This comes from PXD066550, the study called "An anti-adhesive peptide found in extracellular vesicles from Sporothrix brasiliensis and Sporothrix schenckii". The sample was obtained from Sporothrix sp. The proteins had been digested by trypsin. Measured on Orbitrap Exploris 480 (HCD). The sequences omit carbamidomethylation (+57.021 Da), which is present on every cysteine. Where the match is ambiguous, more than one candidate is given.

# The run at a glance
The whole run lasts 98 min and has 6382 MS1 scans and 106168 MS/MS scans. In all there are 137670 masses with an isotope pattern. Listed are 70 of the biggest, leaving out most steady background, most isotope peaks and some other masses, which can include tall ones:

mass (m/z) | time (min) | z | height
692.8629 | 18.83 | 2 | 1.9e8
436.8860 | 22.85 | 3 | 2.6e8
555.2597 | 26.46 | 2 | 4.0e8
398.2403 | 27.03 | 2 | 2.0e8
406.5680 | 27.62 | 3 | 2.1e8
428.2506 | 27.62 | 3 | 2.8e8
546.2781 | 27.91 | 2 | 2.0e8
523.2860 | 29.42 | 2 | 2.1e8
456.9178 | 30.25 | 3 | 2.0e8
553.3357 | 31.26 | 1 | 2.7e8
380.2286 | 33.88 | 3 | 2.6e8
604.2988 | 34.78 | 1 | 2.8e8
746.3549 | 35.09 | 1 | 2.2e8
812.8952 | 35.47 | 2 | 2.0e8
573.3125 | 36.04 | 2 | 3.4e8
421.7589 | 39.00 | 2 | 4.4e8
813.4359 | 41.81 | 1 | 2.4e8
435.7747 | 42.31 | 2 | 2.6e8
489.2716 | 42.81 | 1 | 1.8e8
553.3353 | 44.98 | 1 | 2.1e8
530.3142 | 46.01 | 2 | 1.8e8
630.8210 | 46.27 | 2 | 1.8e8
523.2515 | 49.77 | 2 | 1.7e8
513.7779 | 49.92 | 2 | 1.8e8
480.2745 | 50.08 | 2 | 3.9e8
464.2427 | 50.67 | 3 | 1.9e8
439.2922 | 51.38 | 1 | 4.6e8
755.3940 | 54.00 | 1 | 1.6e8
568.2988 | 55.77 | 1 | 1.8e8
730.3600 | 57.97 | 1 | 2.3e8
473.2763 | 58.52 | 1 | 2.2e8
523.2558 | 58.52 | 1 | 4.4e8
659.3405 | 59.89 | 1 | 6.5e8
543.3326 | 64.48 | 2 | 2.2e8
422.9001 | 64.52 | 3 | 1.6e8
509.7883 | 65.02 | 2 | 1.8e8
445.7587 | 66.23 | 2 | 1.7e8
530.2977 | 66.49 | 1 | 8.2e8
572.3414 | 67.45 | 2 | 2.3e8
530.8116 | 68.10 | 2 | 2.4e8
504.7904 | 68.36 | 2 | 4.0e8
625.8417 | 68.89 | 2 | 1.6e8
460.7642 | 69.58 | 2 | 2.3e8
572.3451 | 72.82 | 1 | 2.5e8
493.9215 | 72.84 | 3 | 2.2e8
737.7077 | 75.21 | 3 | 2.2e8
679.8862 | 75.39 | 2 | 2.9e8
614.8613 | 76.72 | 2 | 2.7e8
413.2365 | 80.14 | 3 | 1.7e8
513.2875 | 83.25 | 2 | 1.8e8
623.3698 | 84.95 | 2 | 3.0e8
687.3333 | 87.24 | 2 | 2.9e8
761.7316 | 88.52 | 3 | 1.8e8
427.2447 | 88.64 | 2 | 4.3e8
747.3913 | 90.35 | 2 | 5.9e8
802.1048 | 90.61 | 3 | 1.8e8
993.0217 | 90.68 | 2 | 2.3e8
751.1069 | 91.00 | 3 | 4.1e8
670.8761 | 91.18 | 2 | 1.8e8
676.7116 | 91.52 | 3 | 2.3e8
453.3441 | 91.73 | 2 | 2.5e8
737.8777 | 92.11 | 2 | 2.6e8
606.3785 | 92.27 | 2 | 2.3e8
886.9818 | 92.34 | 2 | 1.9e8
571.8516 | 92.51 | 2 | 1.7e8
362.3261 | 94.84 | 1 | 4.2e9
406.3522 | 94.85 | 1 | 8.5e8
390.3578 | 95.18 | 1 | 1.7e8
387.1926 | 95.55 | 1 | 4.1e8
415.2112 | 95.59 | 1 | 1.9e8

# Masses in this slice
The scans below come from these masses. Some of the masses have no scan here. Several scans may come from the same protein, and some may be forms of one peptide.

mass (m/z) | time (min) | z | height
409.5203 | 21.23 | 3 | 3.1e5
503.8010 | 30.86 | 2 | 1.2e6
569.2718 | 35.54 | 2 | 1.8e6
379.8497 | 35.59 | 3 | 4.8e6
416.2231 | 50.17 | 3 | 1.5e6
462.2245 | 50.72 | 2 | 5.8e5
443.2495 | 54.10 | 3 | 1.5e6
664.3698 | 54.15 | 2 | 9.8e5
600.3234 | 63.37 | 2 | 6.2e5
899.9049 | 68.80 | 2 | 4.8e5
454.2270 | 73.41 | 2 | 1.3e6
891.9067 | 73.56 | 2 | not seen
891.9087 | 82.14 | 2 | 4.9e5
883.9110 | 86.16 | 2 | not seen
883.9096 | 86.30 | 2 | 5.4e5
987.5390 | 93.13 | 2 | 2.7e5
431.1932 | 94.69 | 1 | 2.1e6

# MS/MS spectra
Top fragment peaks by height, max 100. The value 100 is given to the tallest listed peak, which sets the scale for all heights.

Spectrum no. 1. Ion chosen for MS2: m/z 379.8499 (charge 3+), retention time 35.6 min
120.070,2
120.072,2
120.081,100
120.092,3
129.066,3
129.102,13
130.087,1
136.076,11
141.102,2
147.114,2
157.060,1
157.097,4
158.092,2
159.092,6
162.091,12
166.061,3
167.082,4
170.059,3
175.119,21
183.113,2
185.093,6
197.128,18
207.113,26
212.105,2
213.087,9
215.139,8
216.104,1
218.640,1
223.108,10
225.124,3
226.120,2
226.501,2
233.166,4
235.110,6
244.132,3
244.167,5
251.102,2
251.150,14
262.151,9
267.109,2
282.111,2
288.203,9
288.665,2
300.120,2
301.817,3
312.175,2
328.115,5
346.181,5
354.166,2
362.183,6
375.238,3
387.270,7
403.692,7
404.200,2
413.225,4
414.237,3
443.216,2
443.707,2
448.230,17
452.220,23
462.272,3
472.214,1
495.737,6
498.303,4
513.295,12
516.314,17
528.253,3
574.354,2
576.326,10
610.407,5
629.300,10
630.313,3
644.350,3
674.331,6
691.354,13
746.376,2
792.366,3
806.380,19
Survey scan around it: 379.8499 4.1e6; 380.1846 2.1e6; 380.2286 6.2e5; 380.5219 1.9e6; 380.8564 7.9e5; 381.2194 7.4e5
Peak assignments:
ion	m/z
Imm-F	120.081
internal SP-CO	157.097
y_1-NH3+	158.092
Imm-W	159.092
internal SP-H2O	167.082
y_1+	175.119
internal SP	185.093
a_2+	207.113
internal PD	213.087
y_3-NH3++	216.104
b_2+	235.110
internal DK	244.132
y_2+	262.151
internal SPD-H2O	282.111
y_4++	288.665
internal SPD	300.120
y_7+++	301.817
internal PDD	328.115
y_5++	346.181
y_6++	403.692
y_7-H2O++	443.216
y_7-NH3++	443.707
y_3+	448.230
y_7++	452.220
y_8++	495.737
y_4+	576.326
y_5-NH3+	674.331
y_5+	691.354
y_6+	806.380
Likeliest peptide: FSPDDKWSR [99%]
From: H/ACA ribonucleoprotein complex subunit NOP10 (NOP10, A0ABP0BZ16, Sporothrix eucalyptigena)

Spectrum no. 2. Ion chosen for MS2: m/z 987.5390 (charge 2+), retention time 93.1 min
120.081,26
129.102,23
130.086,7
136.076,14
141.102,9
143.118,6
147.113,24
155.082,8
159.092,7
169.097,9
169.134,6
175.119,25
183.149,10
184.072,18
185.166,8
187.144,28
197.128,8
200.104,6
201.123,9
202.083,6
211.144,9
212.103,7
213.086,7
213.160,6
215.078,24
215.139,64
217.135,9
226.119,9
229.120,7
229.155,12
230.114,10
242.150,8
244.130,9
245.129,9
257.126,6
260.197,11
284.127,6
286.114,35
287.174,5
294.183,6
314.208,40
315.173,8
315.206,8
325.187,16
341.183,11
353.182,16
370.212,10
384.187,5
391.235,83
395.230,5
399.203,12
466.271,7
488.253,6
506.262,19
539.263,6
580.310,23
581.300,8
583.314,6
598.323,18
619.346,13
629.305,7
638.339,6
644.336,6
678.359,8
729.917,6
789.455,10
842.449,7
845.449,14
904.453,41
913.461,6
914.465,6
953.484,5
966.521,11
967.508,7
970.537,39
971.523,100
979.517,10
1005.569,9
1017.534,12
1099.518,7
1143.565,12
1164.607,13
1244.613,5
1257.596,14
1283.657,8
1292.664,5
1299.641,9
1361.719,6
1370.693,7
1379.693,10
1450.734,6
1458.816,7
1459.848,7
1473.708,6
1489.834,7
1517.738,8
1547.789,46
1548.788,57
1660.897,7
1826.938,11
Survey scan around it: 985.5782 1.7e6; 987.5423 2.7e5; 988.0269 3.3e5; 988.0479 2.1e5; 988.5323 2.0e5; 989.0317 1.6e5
Peak assignments:
ion	m/z
Imm-F	120.081
y_1+	175.119
a_2+	187.144
b_2-H2O+	197.128
b_2+	215.139
b_3+	314.208
internal PASQ	384.187
internal PASQFL	644.336
y_5+	678.359
y_7+	904.453
y_8+	1017.534
y_9+	1164.607
y_10+	1292.664
y_11+	1379.693
y_12+	1450.734
y_13+	1547.789
y_13+ isotope	1548.788
Likeliest peptide: TIVLPASQFLPENLEFR [99%]
From: Vacuolar protein sorting-associated protein 74 (VPS74, A0ABP0BCP9, Sporothrix eucalyptigena)

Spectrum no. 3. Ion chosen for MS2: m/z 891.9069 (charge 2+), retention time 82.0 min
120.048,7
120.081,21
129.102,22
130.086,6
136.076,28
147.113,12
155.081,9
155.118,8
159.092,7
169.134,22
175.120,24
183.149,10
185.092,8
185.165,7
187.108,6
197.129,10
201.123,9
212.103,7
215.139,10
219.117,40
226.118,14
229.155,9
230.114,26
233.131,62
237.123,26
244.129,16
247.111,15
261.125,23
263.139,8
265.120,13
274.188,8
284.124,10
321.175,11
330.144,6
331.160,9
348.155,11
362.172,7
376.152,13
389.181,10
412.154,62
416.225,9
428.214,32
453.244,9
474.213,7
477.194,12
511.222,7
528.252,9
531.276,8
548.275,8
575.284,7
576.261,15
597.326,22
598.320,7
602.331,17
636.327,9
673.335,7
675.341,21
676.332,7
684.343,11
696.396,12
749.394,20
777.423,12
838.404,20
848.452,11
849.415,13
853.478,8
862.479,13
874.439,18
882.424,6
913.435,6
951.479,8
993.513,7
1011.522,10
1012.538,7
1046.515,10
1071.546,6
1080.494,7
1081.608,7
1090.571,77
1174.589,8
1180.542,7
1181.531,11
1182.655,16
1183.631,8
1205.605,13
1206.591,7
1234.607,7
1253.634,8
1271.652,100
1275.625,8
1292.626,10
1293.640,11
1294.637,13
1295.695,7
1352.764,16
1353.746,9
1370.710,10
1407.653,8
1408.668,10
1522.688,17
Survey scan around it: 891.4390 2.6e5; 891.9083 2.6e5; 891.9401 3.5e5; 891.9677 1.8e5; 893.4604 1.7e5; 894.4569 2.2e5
Peak assignments:
ion	m/z
a_1+	120.048
Imm-F	120.081
y_1+	175.120
b_2-CH4SO+	197.129
a_2+	233.131
b_2+	261.125
y_2+	274.188
a_3+	348.155
b_3+	376.152
internal AQEV	428.214
y_5+	602.331
y_6+	749.394
y_7+	862.479
y_8+	993.513
y_9+	1090.571
y_10+	1205.605
y_11-NH3+	1275.625
y_11+	1292.626
y_11+ isotope	1293.640
y_11+ 2nd isotope	1294.637
y_12+	1407.653
y_12+ isotope	1408.668
y_13+	1522.688
Likeliest peptide: M[Oxidation]IDDSDPMLFAQEVR [99%]
From: PDZ GRASP-type domain-containing protein (SEUCBS140593_009834, A0ABP0CY52, Sporothrix eucalyptigena)
Probable second peptide in the scan: TYM[Oxidation]VPYTDVVYLSSK (2+), giving y_1+ 147.113, b_2+ 265.120, y_3+ 321.175, b_3+ 412.154, b_4+ 511.222, y_5+ 597.326, y_6+ 696.396, y_11+ 1271.652

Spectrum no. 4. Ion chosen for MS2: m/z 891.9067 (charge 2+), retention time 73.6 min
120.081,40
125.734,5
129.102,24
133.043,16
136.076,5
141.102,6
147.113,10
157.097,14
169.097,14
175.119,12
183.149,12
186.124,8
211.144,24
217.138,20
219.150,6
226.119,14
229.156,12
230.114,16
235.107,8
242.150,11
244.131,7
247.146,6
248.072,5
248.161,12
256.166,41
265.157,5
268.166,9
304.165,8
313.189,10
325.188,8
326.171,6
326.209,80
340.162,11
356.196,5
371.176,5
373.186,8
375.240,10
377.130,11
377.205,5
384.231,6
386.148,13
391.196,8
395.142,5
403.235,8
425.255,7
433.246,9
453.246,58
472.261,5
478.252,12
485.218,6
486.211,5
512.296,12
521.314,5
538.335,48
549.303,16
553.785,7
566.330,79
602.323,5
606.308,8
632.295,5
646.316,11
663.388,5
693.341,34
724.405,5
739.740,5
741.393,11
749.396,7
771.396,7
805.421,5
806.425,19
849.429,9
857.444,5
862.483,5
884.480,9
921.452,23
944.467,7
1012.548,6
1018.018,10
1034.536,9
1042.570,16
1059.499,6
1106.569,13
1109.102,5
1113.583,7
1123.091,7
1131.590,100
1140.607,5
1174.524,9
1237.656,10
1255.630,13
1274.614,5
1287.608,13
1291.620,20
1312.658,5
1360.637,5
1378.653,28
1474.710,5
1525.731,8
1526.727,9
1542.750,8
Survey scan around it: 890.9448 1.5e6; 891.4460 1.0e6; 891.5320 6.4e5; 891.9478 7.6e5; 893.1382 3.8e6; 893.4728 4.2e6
Same precursor as scan 3, but 8 min earlier. A modification may sit on another residue here, which would move the fragments between the two sites. Recurring here: scan 3's y_1+, y_5+, y_6+ and y_7+.
Peak assignments:
ion	m/z
Imm-F	120.081
y_1+	175.119
a_2+	217.138
y_3+	403.235
y_9++	553.785
y_5+	602.323
y_6+	749.396
y_7+	862.483
y_9-CH4SO+	1042.570
y_9+	1106.569
y_11-NH3+	1291.620
Likeliest peptide: MIDDSDPM[Oxidation]LFAQEVR [90%]
From: PDZ GRASP-type domain-containing protein (SEUCBS140593_009834, A0ABP0CY52, Sporothrix eucalyptigena)
Probable second peptide in the scan: VGVFSCPIDISQTETK (2+), giving y_1+ 147.113, b_2+ 157.097, y_2+ 248.161, b_3+ 256.166, y_3+ 377.205, y_4+ 478.252, y_5+ 606.308, y_6+ 693.341, y_7+ 806.425, y_8+ 921.452, y_9+ 1034.536, y_10+ 1131.590, y_12+ 1378.653, y_13+ 1525.731

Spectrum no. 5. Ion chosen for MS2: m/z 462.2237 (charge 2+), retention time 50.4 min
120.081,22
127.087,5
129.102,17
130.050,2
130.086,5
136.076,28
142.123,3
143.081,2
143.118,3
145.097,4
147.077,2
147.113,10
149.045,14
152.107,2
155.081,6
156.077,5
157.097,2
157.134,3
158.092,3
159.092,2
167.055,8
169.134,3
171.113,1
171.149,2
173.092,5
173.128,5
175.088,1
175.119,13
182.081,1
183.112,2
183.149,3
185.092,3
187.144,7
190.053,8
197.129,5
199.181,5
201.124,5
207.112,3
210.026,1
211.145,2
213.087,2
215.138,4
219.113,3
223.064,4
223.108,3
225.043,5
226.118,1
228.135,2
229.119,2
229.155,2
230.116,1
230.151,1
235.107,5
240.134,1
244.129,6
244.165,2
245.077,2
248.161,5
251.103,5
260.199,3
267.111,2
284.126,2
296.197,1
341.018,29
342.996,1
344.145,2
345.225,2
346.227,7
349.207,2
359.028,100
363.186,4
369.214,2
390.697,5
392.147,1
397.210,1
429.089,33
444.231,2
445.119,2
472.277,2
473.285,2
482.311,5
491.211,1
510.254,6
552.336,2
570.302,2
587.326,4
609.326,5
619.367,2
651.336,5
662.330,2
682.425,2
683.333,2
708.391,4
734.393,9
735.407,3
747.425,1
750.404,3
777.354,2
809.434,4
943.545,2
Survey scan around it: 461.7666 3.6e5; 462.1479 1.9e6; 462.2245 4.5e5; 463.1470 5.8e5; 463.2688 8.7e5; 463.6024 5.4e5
Peak assignments:
ion	m/z
Imm-F	120.081
y_1-NH3+	158.092
y_1+	175.119
b_1+	190.053
y_4+	473.285
y_5-NH3+	570.302
y_5+	587.326
y_6+	734.393
Likeliest peptide: [Acetyl]-M[Oxidation]FNALNR [90%]
From: PDZ GRASP-type domain-containing protein (SEUCBS140593_009834, A0ABP0CY52, Sporothrix eucalyptigena)
Probable second peptide in the scan: LTVVFSEK (2+), giving y_1+ 147.113, b_2+ 215.138, y_3+ 363.186, y_4+ 510.254, y_5+ 609.326, y_6+ 708.391

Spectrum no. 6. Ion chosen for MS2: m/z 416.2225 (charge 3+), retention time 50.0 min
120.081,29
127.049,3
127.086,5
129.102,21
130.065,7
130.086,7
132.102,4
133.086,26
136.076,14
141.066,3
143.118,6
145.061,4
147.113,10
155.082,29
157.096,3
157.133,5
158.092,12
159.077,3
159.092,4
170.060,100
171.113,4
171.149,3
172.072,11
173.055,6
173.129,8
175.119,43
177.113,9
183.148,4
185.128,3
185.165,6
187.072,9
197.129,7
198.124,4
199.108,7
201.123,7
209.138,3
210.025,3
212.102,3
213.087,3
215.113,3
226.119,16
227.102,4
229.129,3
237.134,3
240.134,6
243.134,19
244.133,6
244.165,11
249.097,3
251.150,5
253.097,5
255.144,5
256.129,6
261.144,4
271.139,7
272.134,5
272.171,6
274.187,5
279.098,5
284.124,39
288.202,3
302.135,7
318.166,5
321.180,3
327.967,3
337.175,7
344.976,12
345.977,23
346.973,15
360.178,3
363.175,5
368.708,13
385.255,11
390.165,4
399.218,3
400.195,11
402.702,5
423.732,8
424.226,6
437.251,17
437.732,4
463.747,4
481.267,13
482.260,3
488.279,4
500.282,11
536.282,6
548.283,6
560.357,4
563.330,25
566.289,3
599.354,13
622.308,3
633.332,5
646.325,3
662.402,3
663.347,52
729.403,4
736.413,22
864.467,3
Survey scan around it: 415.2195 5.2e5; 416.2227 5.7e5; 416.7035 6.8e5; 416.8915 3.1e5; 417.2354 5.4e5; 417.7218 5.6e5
Peak assignments:
ion	m/z
a_2+	145.061
y_1-NH3+	158.092
b_2+	173.055
y_1+	175.119
y_2-NH3+	255.144
y_2+	272.171
y_8+++	321.180
y_6++	368.708
y_3+	385.255
y_7-H2O++	423.732
y_7-NH3++	424.226
y_8++	481.267
y_4+	500.282
y_5+	599.354
y_6+	736.413
y_7+	864.467
Likeliest peptide: DGLPQHVDLPR [99%]
From: Dipeptidase (SEUCBS140593_000771, A0ABP0ASK7, Sporothrix eucalyptigena)

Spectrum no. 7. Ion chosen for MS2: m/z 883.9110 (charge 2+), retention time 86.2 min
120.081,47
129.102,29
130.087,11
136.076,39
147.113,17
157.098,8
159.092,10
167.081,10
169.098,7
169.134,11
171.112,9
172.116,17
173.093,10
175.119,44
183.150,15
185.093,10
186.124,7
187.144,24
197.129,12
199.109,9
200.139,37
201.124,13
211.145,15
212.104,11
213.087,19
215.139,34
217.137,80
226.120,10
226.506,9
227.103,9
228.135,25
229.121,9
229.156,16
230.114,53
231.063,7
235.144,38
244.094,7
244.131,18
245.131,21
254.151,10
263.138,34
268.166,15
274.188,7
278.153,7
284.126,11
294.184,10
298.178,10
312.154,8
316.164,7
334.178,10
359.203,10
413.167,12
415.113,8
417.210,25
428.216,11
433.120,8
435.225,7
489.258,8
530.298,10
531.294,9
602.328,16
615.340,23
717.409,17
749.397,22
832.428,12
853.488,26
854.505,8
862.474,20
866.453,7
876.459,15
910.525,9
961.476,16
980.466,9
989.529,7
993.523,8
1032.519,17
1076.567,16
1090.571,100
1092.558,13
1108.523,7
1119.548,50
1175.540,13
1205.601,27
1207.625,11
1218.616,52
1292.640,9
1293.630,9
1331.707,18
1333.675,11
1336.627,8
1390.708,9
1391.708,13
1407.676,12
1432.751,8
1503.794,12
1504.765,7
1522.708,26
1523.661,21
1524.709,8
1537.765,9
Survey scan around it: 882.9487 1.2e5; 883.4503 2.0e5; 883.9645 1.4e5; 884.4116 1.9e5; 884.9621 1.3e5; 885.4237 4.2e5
Against scan 4, this peptide measures about 15.99 Da lighter. Shared peaks include scan 4's y_1+, y_5+, y_6+ and y_7+. Moved by the same mass: that scan's y_9+ to 1090.571.
Peak assignments:
ion	m/z
Imm-F	120.081
y_1+	175.119
a_2+	217.137
b_2+	245.131
y_2+	274.188
internal AQEV	428.216
internal DDSD	433.120
internal PMLF	489.258
y_4+	531.294
y_5+	602.328
y_6+	749.397
y_7+	862.474
y_8+	993.523
y_9+	1090.571
y_10+	1205.601
y_11+	1292.640
y_12+	1407.676
y_13+	1522.708
Likeliest peptide: MIDDSDPMLFAQEVR [99%]
From: PDZ GRASP-type domain-containing protein (SEUCBS140593_009834, A0ABP0CY52, Sporothrix eucalyptigena)

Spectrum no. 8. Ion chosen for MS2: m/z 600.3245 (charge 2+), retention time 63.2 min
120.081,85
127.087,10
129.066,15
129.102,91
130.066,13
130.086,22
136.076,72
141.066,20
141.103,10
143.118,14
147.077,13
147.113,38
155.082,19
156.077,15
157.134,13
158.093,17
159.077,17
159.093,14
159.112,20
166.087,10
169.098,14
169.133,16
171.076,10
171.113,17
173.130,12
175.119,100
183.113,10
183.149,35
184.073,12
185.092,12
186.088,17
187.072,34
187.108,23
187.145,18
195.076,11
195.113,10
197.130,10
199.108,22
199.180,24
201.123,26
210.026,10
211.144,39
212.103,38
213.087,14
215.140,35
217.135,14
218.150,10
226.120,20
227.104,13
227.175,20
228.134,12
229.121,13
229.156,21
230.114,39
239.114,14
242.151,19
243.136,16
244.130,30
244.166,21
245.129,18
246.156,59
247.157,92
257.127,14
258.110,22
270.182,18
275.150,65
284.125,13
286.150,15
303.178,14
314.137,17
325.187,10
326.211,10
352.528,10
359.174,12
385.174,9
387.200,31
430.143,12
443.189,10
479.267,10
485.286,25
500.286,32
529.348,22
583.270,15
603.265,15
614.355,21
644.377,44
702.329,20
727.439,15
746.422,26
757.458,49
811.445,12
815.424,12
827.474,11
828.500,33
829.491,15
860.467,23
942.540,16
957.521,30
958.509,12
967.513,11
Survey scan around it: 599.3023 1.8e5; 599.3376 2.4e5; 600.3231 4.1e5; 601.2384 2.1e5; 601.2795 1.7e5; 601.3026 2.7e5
Peak assignments:
ion	m/z
y_1-NH3+	158.093
a_2+	159.077
y_1+	175.119
b_2+	187.072
a_3+	230.114
b_3+	258.110
y_2-NH3+	286.150
y_2+	303.178
b_5+	443.189
y_4+	529.348
y_5+	644.377
y_6+	757.458
y_7+	828.500
y_8+	942.540
Likeliest peptide: ADANALDLIQR [99%]
From: Glycogen synthase kinase 3 (gsk3, A0ABP0C957, Sporothrix eucalyptigena)

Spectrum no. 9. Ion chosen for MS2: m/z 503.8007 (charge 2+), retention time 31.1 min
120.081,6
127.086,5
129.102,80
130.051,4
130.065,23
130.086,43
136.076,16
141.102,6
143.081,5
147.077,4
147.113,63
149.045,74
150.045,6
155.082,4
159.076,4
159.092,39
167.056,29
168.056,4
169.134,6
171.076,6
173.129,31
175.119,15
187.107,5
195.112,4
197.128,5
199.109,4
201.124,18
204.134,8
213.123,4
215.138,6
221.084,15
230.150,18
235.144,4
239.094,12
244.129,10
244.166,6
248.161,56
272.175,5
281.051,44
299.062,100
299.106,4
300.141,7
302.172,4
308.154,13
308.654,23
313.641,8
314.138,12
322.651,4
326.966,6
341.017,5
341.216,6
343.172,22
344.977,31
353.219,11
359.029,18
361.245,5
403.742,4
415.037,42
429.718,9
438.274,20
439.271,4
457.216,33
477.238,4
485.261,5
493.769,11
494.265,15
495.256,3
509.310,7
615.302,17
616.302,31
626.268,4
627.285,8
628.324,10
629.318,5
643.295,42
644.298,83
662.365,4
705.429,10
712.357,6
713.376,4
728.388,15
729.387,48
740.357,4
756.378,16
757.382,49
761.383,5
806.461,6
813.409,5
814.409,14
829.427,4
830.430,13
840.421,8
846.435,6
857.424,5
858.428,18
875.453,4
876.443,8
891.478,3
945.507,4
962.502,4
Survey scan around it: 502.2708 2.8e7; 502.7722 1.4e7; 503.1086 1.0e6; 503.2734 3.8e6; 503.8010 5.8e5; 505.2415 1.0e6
Peak assignments:
ion	m/z
y_1-H2O+	129.102
y_1-NH3+	130.086
y_1+	147.113
a_2+	173.129
b_2+	201.124
y_2+	244.166
b_3+	302.172
y_3+	341.216
y_7++	353.219
y_8++	403.742
y_4+	438.274
y_5+	509.310
y_7+	705.429
Likeliest peptide: SITPVAPPPK [90%]
From: PDZ GRASP-type domain-containing protein (SEUCBS140593_009834, A0ABP0CY52, Sporothrix eucalyptigena)

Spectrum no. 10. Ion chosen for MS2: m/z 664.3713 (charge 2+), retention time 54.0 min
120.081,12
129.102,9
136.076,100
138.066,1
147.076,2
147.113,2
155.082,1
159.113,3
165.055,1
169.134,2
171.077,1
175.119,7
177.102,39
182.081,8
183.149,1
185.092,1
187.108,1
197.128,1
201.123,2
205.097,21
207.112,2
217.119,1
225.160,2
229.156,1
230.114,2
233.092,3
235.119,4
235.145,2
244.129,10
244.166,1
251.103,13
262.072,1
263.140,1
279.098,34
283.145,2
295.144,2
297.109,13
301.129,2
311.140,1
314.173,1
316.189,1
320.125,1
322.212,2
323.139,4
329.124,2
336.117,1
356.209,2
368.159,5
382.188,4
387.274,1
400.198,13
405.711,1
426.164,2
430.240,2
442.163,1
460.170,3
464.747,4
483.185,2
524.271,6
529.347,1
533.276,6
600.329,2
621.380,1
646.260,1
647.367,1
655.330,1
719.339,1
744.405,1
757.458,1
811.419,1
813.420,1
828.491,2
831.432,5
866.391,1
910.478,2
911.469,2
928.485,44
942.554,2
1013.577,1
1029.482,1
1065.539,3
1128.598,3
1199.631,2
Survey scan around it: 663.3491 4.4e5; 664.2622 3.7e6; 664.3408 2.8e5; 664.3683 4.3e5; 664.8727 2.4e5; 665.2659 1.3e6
Compared with scan 8, the neutral mass is about 128.09 Da heavier. Shared peaks include that scan's y_1+, y_4+, y_6+, y_7+ and y_8+.
Peak assignments:
ion	m/z
y_1+	175.119
b_8++	400.198
y_4+	529.347
y_11++	600.329
y_6+	757.458
y_7+	828.491
y_8+	942.554
y_9+	1013.577
y_10+	1128.598
y_11+	1199.631
Likeliest peptide: KADANALDLIQR [90%]
From: Glycogen synthase kinase 3 (gsk3, A0ABP0C957, Sporothrix eucalyptigena)

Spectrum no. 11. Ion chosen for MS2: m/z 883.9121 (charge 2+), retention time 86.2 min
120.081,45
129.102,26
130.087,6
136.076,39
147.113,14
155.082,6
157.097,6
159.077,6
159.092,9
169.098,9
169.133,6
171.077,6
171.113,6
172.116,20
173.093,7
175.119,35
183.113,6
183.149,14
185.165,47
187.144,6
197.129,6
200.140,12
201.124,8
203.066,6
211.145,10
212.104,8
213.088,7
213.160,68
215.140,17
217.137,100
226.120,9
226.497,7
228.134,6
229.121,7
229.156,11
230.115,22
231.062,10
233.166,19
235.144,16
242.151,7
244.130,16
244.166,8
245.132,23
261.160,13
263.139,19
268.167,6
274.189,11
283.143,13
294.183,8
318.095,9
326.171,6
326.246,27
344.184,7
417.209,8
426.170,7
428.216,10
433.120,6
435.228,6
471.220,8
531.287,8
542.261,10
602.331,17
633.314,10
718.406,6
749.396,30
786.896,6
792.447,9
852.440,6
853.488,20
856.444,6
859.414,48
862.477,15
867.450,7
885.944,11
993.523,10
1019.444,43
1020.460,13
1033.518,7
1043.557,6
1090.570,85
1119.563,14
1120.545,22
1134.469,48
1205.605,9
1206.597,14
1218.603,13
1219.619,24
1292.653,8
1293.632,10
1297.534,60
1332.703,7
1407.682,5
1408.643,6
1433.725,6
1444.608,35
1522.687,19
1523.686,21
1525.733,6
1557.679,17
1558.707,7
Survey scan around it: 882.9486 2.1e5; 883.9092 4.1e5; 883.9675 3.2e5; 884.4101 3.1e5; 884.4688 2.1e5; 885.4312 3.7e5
Same precursor as scan 7 and at about the same time. The peaks in common include scan 7's y_6+, y_7+, y_8+, y_9+, y_10+, y_11+, y_12+ and y_13+.
Peak assignments:
ion	m/z
Imm-F	120.081
y_1+	175.119
a_2+	217.137
b_2+	245.132
y_2+	274.189
internal DDS	318.095
internal AQEV	428.216
internal DDSD	433.120
y_4+	531.287
y_5+	602.331
y_6+	749.396
y_7+	862.477
y_8+	993.523
y_9+	1090.570
y_10+	1205.605
y_11+	1292.653
y_12+	1407.682
y_13+	1522.687
y_13+ isotope	1523.686
Likeliest peptide: MIDDSDPMLFAQEVR [99%]
From: PDZ GRASP-type domain-containing protein (SEUCBS140593_009834, A0ABP0CY52, Sporothrix eucalyptigena)

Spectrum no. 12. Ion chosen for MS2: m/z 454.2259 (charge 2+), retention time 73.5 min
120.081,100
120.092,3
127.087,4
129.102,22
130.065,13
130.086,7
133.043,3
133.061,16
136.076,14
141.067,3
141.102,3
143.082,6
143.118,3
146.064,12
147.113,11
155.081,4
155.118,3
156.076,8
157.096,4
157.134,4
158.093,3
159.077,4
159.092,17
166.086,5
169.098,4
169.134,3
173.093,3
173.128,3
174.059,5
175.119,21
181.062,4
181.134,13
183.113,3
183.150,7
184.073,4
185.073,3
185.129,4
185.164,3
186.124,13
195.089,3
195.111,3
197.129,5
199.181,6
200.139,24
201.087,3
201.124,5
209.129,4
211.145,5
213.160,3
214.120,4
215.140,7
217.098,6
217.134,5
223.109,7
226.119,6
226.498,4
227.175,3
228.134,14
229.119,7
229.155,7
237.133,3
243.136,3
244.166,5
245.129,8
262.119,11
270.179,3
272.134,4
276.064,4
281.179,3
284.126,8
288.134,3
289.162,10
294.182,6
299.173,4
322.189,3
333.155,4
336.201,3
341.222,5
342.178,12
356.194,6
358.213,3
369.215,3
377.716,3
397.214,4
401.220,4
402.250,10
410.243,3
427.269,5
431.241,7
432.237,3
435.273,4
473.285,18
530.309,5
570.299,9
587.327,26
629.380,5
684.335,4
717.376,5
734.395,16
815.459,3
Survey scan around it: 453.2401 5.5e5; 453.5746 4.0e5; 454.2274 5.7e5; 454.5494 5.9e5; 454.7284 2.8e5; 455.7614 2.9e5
Against scan 5, the neutral mass is about 16.00 Da lighter. Recurring here: that scan's y_1+, y_4+, y_5+ and y_6+. Shifted by that mass: that scan's b_1+ to 174.059.
Peak assignments:
ion	m/z
Imm-F	120.081
a_1+	146.064
y_1-NH3+	158.093
b_1+	174.059
y_1+	175.119
y_2-NH3+	272.134
y_2+	289.162
internal NAL	299.173
internal FNA	333.155
y_3+	402.250
y_4+	473.285
y_5-NH3+	570.299
y_5+	587.327
y_6-NH3+	717.376
y_6+	734.395
Likeliest peptide: [Acetyl]-MFNALNR [99%]
From: PDZ GRASP-type domain-containing protein (SEUCBS140593_009834, A0ABP0CY52, Sporothrix eucalyptigena)

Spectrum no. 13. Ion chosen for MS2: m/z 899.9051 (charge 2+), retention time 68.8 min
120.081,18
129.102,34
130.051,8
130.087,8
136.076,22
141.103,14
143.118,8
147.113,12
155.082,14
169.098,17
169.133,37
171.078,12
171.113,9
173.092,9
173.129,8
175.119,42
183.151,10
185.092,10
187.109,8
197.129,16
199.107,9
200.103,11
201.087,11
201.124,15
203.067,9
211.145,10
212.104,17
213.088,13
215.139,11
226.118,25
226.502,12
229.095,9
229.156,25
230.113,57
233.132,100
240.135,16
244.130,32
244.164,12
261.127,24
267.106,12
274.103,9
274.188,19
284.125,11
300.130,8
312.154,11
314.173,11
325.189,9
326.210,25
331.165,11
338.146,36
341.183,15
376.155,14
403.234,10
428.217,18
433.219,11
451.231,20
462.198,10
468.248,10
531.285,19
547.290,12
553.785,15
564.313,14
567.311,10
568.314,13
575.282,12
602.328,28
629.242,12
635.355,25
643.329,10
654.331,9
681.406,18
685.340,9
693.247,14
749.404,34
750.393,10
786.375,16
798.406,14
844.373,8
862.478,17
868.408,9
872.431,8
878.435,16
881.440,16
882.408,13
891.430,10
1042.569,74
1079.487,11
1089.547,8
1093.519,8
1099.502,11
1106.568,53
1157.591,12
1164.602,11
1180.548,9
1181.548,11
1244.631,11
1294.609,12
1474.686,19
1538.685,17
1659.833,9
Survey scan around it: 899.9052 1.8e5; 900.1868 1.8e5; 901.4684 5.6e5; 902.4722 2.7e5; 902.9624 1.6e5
Relative to scan 3, the neutral mass is about 16.00 Da heavier. The peaks in common include that scan's b_2+, b_3+, y_1+, y_2+, y_5+, y_6+ and y_7+. Moved by the same mass: that scan's y_9+ to 1106.568, y_13+ to 1538.685.
Peak assignments:
ion	m/z
Imm-F	120.081
y_1+	175.119
b_2-CH4SO+	197.129
a_2+	233.132
b_2+	261.127
y_2+	274.188
b_3-CH4SO+	312.154
b_3+	376.155
y_3+	403.234
internal AQEV	428.217
y_4+	531.285
y_9++	553.785
y_5+	602.328
b_6-CH4SO+	629.242
b_6+	693.247
y_6+	749.404
y_7+	862.478
y_9-CH4SO+	1042.569
y_9-NH3+	1089.547
y_9+	1106.568
y_10-CH4SO+	1157.591
y_11-CH4SO+	1244.631
y_13-CH4SO+	1474.686
y_13+	1538.685
Likeliest peptide: M[Oxidation]IDDSDPM[Oxidation]LFAQEVR [99%]
From: PDZ GRASP-type domain-containing protein (SEUCBS140593_009834, A0ABP0CY52, Sporothrix eucalyptigena)

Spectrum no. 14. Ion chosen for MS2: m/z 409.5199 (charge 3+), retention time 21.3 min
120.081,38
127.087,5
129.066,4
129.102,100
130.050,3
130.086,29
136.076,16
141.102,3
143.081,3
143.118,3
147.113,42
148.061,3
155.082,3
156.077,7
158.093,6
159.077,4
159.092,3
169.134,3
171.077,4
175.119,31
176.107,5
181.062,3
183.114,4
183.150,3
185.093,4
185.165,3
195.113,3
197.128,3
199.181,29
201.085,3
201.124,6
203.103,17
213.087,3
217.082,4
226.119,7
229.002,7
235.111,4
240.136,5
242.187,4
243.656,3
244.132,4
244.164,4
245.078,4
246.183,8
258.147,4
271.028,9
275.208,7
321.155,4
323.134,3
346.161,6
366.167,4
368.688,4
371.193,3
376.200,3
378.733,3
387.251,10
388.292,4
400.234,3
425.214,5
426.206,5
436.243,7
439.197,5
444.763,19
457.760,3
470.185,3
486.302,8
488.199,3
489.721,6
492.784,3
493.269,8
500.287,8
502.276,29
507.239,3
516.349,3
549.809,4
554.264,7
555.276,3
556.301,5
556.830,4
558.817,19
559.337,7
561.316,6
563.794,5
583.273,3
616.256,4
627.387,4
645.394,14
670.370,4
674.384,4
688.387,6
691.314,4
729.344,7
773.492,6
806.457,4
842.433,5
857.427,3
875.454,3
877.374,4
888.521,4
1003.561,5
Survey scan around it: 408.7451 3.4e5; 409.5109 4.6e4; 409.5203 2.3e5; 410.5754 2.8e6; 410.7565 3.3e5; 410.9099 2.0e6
Peak assignments:
ion	m/z
Imm-F	120.081
Imm-Y	136.076
y_1-NH3+	158.093
y_1+	175.119
y_5++	346.161
y_3+	425.214
y_7++	439.197
y_8++	489.721
y_4+	554.264
y_5+	691.314
y_7+	877.374
Likeliest peptide: FTTGEHEYSR [98%]
From: Mandelate racemase/muconate lactonizing enzyme C-terminal domain-containing protein (SEUCBS140593_002433, A0ABP0B762, Sporothrix eucalyptigena)

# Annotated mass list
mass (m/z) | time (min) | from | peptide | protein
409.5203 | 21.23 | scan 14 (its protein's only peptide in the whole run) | FTTGEHEYSR | Mandelate racemase/muconate lactonizing enzyme C-terminal domain-containing protein (A0ABP0B762) (rests on one peptide)
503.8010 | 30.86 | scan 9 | SITPVAPPPK | PDZ GRASP-type domain-containing protein (A0ABP0CY52)
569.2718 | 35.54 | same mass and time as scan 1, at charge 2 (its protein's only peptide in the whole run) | FSPDDKWSR | NOP10 (rests on one peptide)
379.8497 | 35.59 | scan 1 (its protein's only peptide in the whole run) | FSPDDKWSR | NOP10 (rests on one peptide)
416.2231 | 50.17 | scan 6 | DGLPQHVDLPR | Dipeptidase (A0ABP0ASK7)
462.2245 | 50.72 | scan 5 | [Acetyl]-M[Oxidation]FNALNR | PDZ GRASP-type domain-containing protein (A0ABP0CY52)
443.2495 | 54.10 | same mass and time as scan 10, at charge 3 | KADANALDLIQR | gsk3
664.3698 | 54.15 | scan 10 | KADANALDLIQR | gsk3
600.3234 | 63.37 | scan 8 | ADANALDLIQR | gsk3
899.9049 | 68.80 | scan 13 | M[Oxidation]IDDSDPM[Oxidation]LFAQEVR | PDZ GRASP-type domain-containing protein (A0ABP0CY52)
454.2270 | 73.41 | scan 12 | [Acetyl]-MFNALNR | PDZ GRASP-type domain-containing protein (A0ABP0CY52)
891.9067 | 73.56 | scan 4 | MIDDSDPM[Oxidation]LFAQEVR | PDZ GRASP-type domain-containing protein (A0ABP0CY52)
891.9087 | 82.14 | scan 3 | M[Oxidation]IDDSDPMLFAQEVR | PDZ GRASP-type domain-containing protein (A0ABP0CY52)
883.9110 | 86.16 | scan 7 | MIDDSDPMLFAQEVR | PDZ GRASP-type domain-containing protein (A0ABP0CY52)
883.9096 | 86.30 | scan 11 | MIDDSDPMLFAQEVR | PDZ GRASP-type domain-containing protein (A0ABP0CY52)
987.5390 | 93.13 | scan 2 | TIVLPASQFLPENLEFR | VPS74
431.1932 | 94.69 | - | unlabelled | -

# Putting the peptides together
- Scans 3, 4, 5, 7, 9, 11, 12 and 13: 3 peptides of PDZ GRASP-type domain-containing protein (SEUCBS140593_009834, A0ABP0CY52, Sporothrix eucalyptigena). These scans cover residues 1-7, 56-70 and 342-351 of its 373 residues.
- Scans 8 and 10: 2 peptides of Glycogen synthase kinase 3 (gsk3, A0ABP0C957, Sporothrix eucalyptigena). These scans cover residues 286-297 of its 394 residues.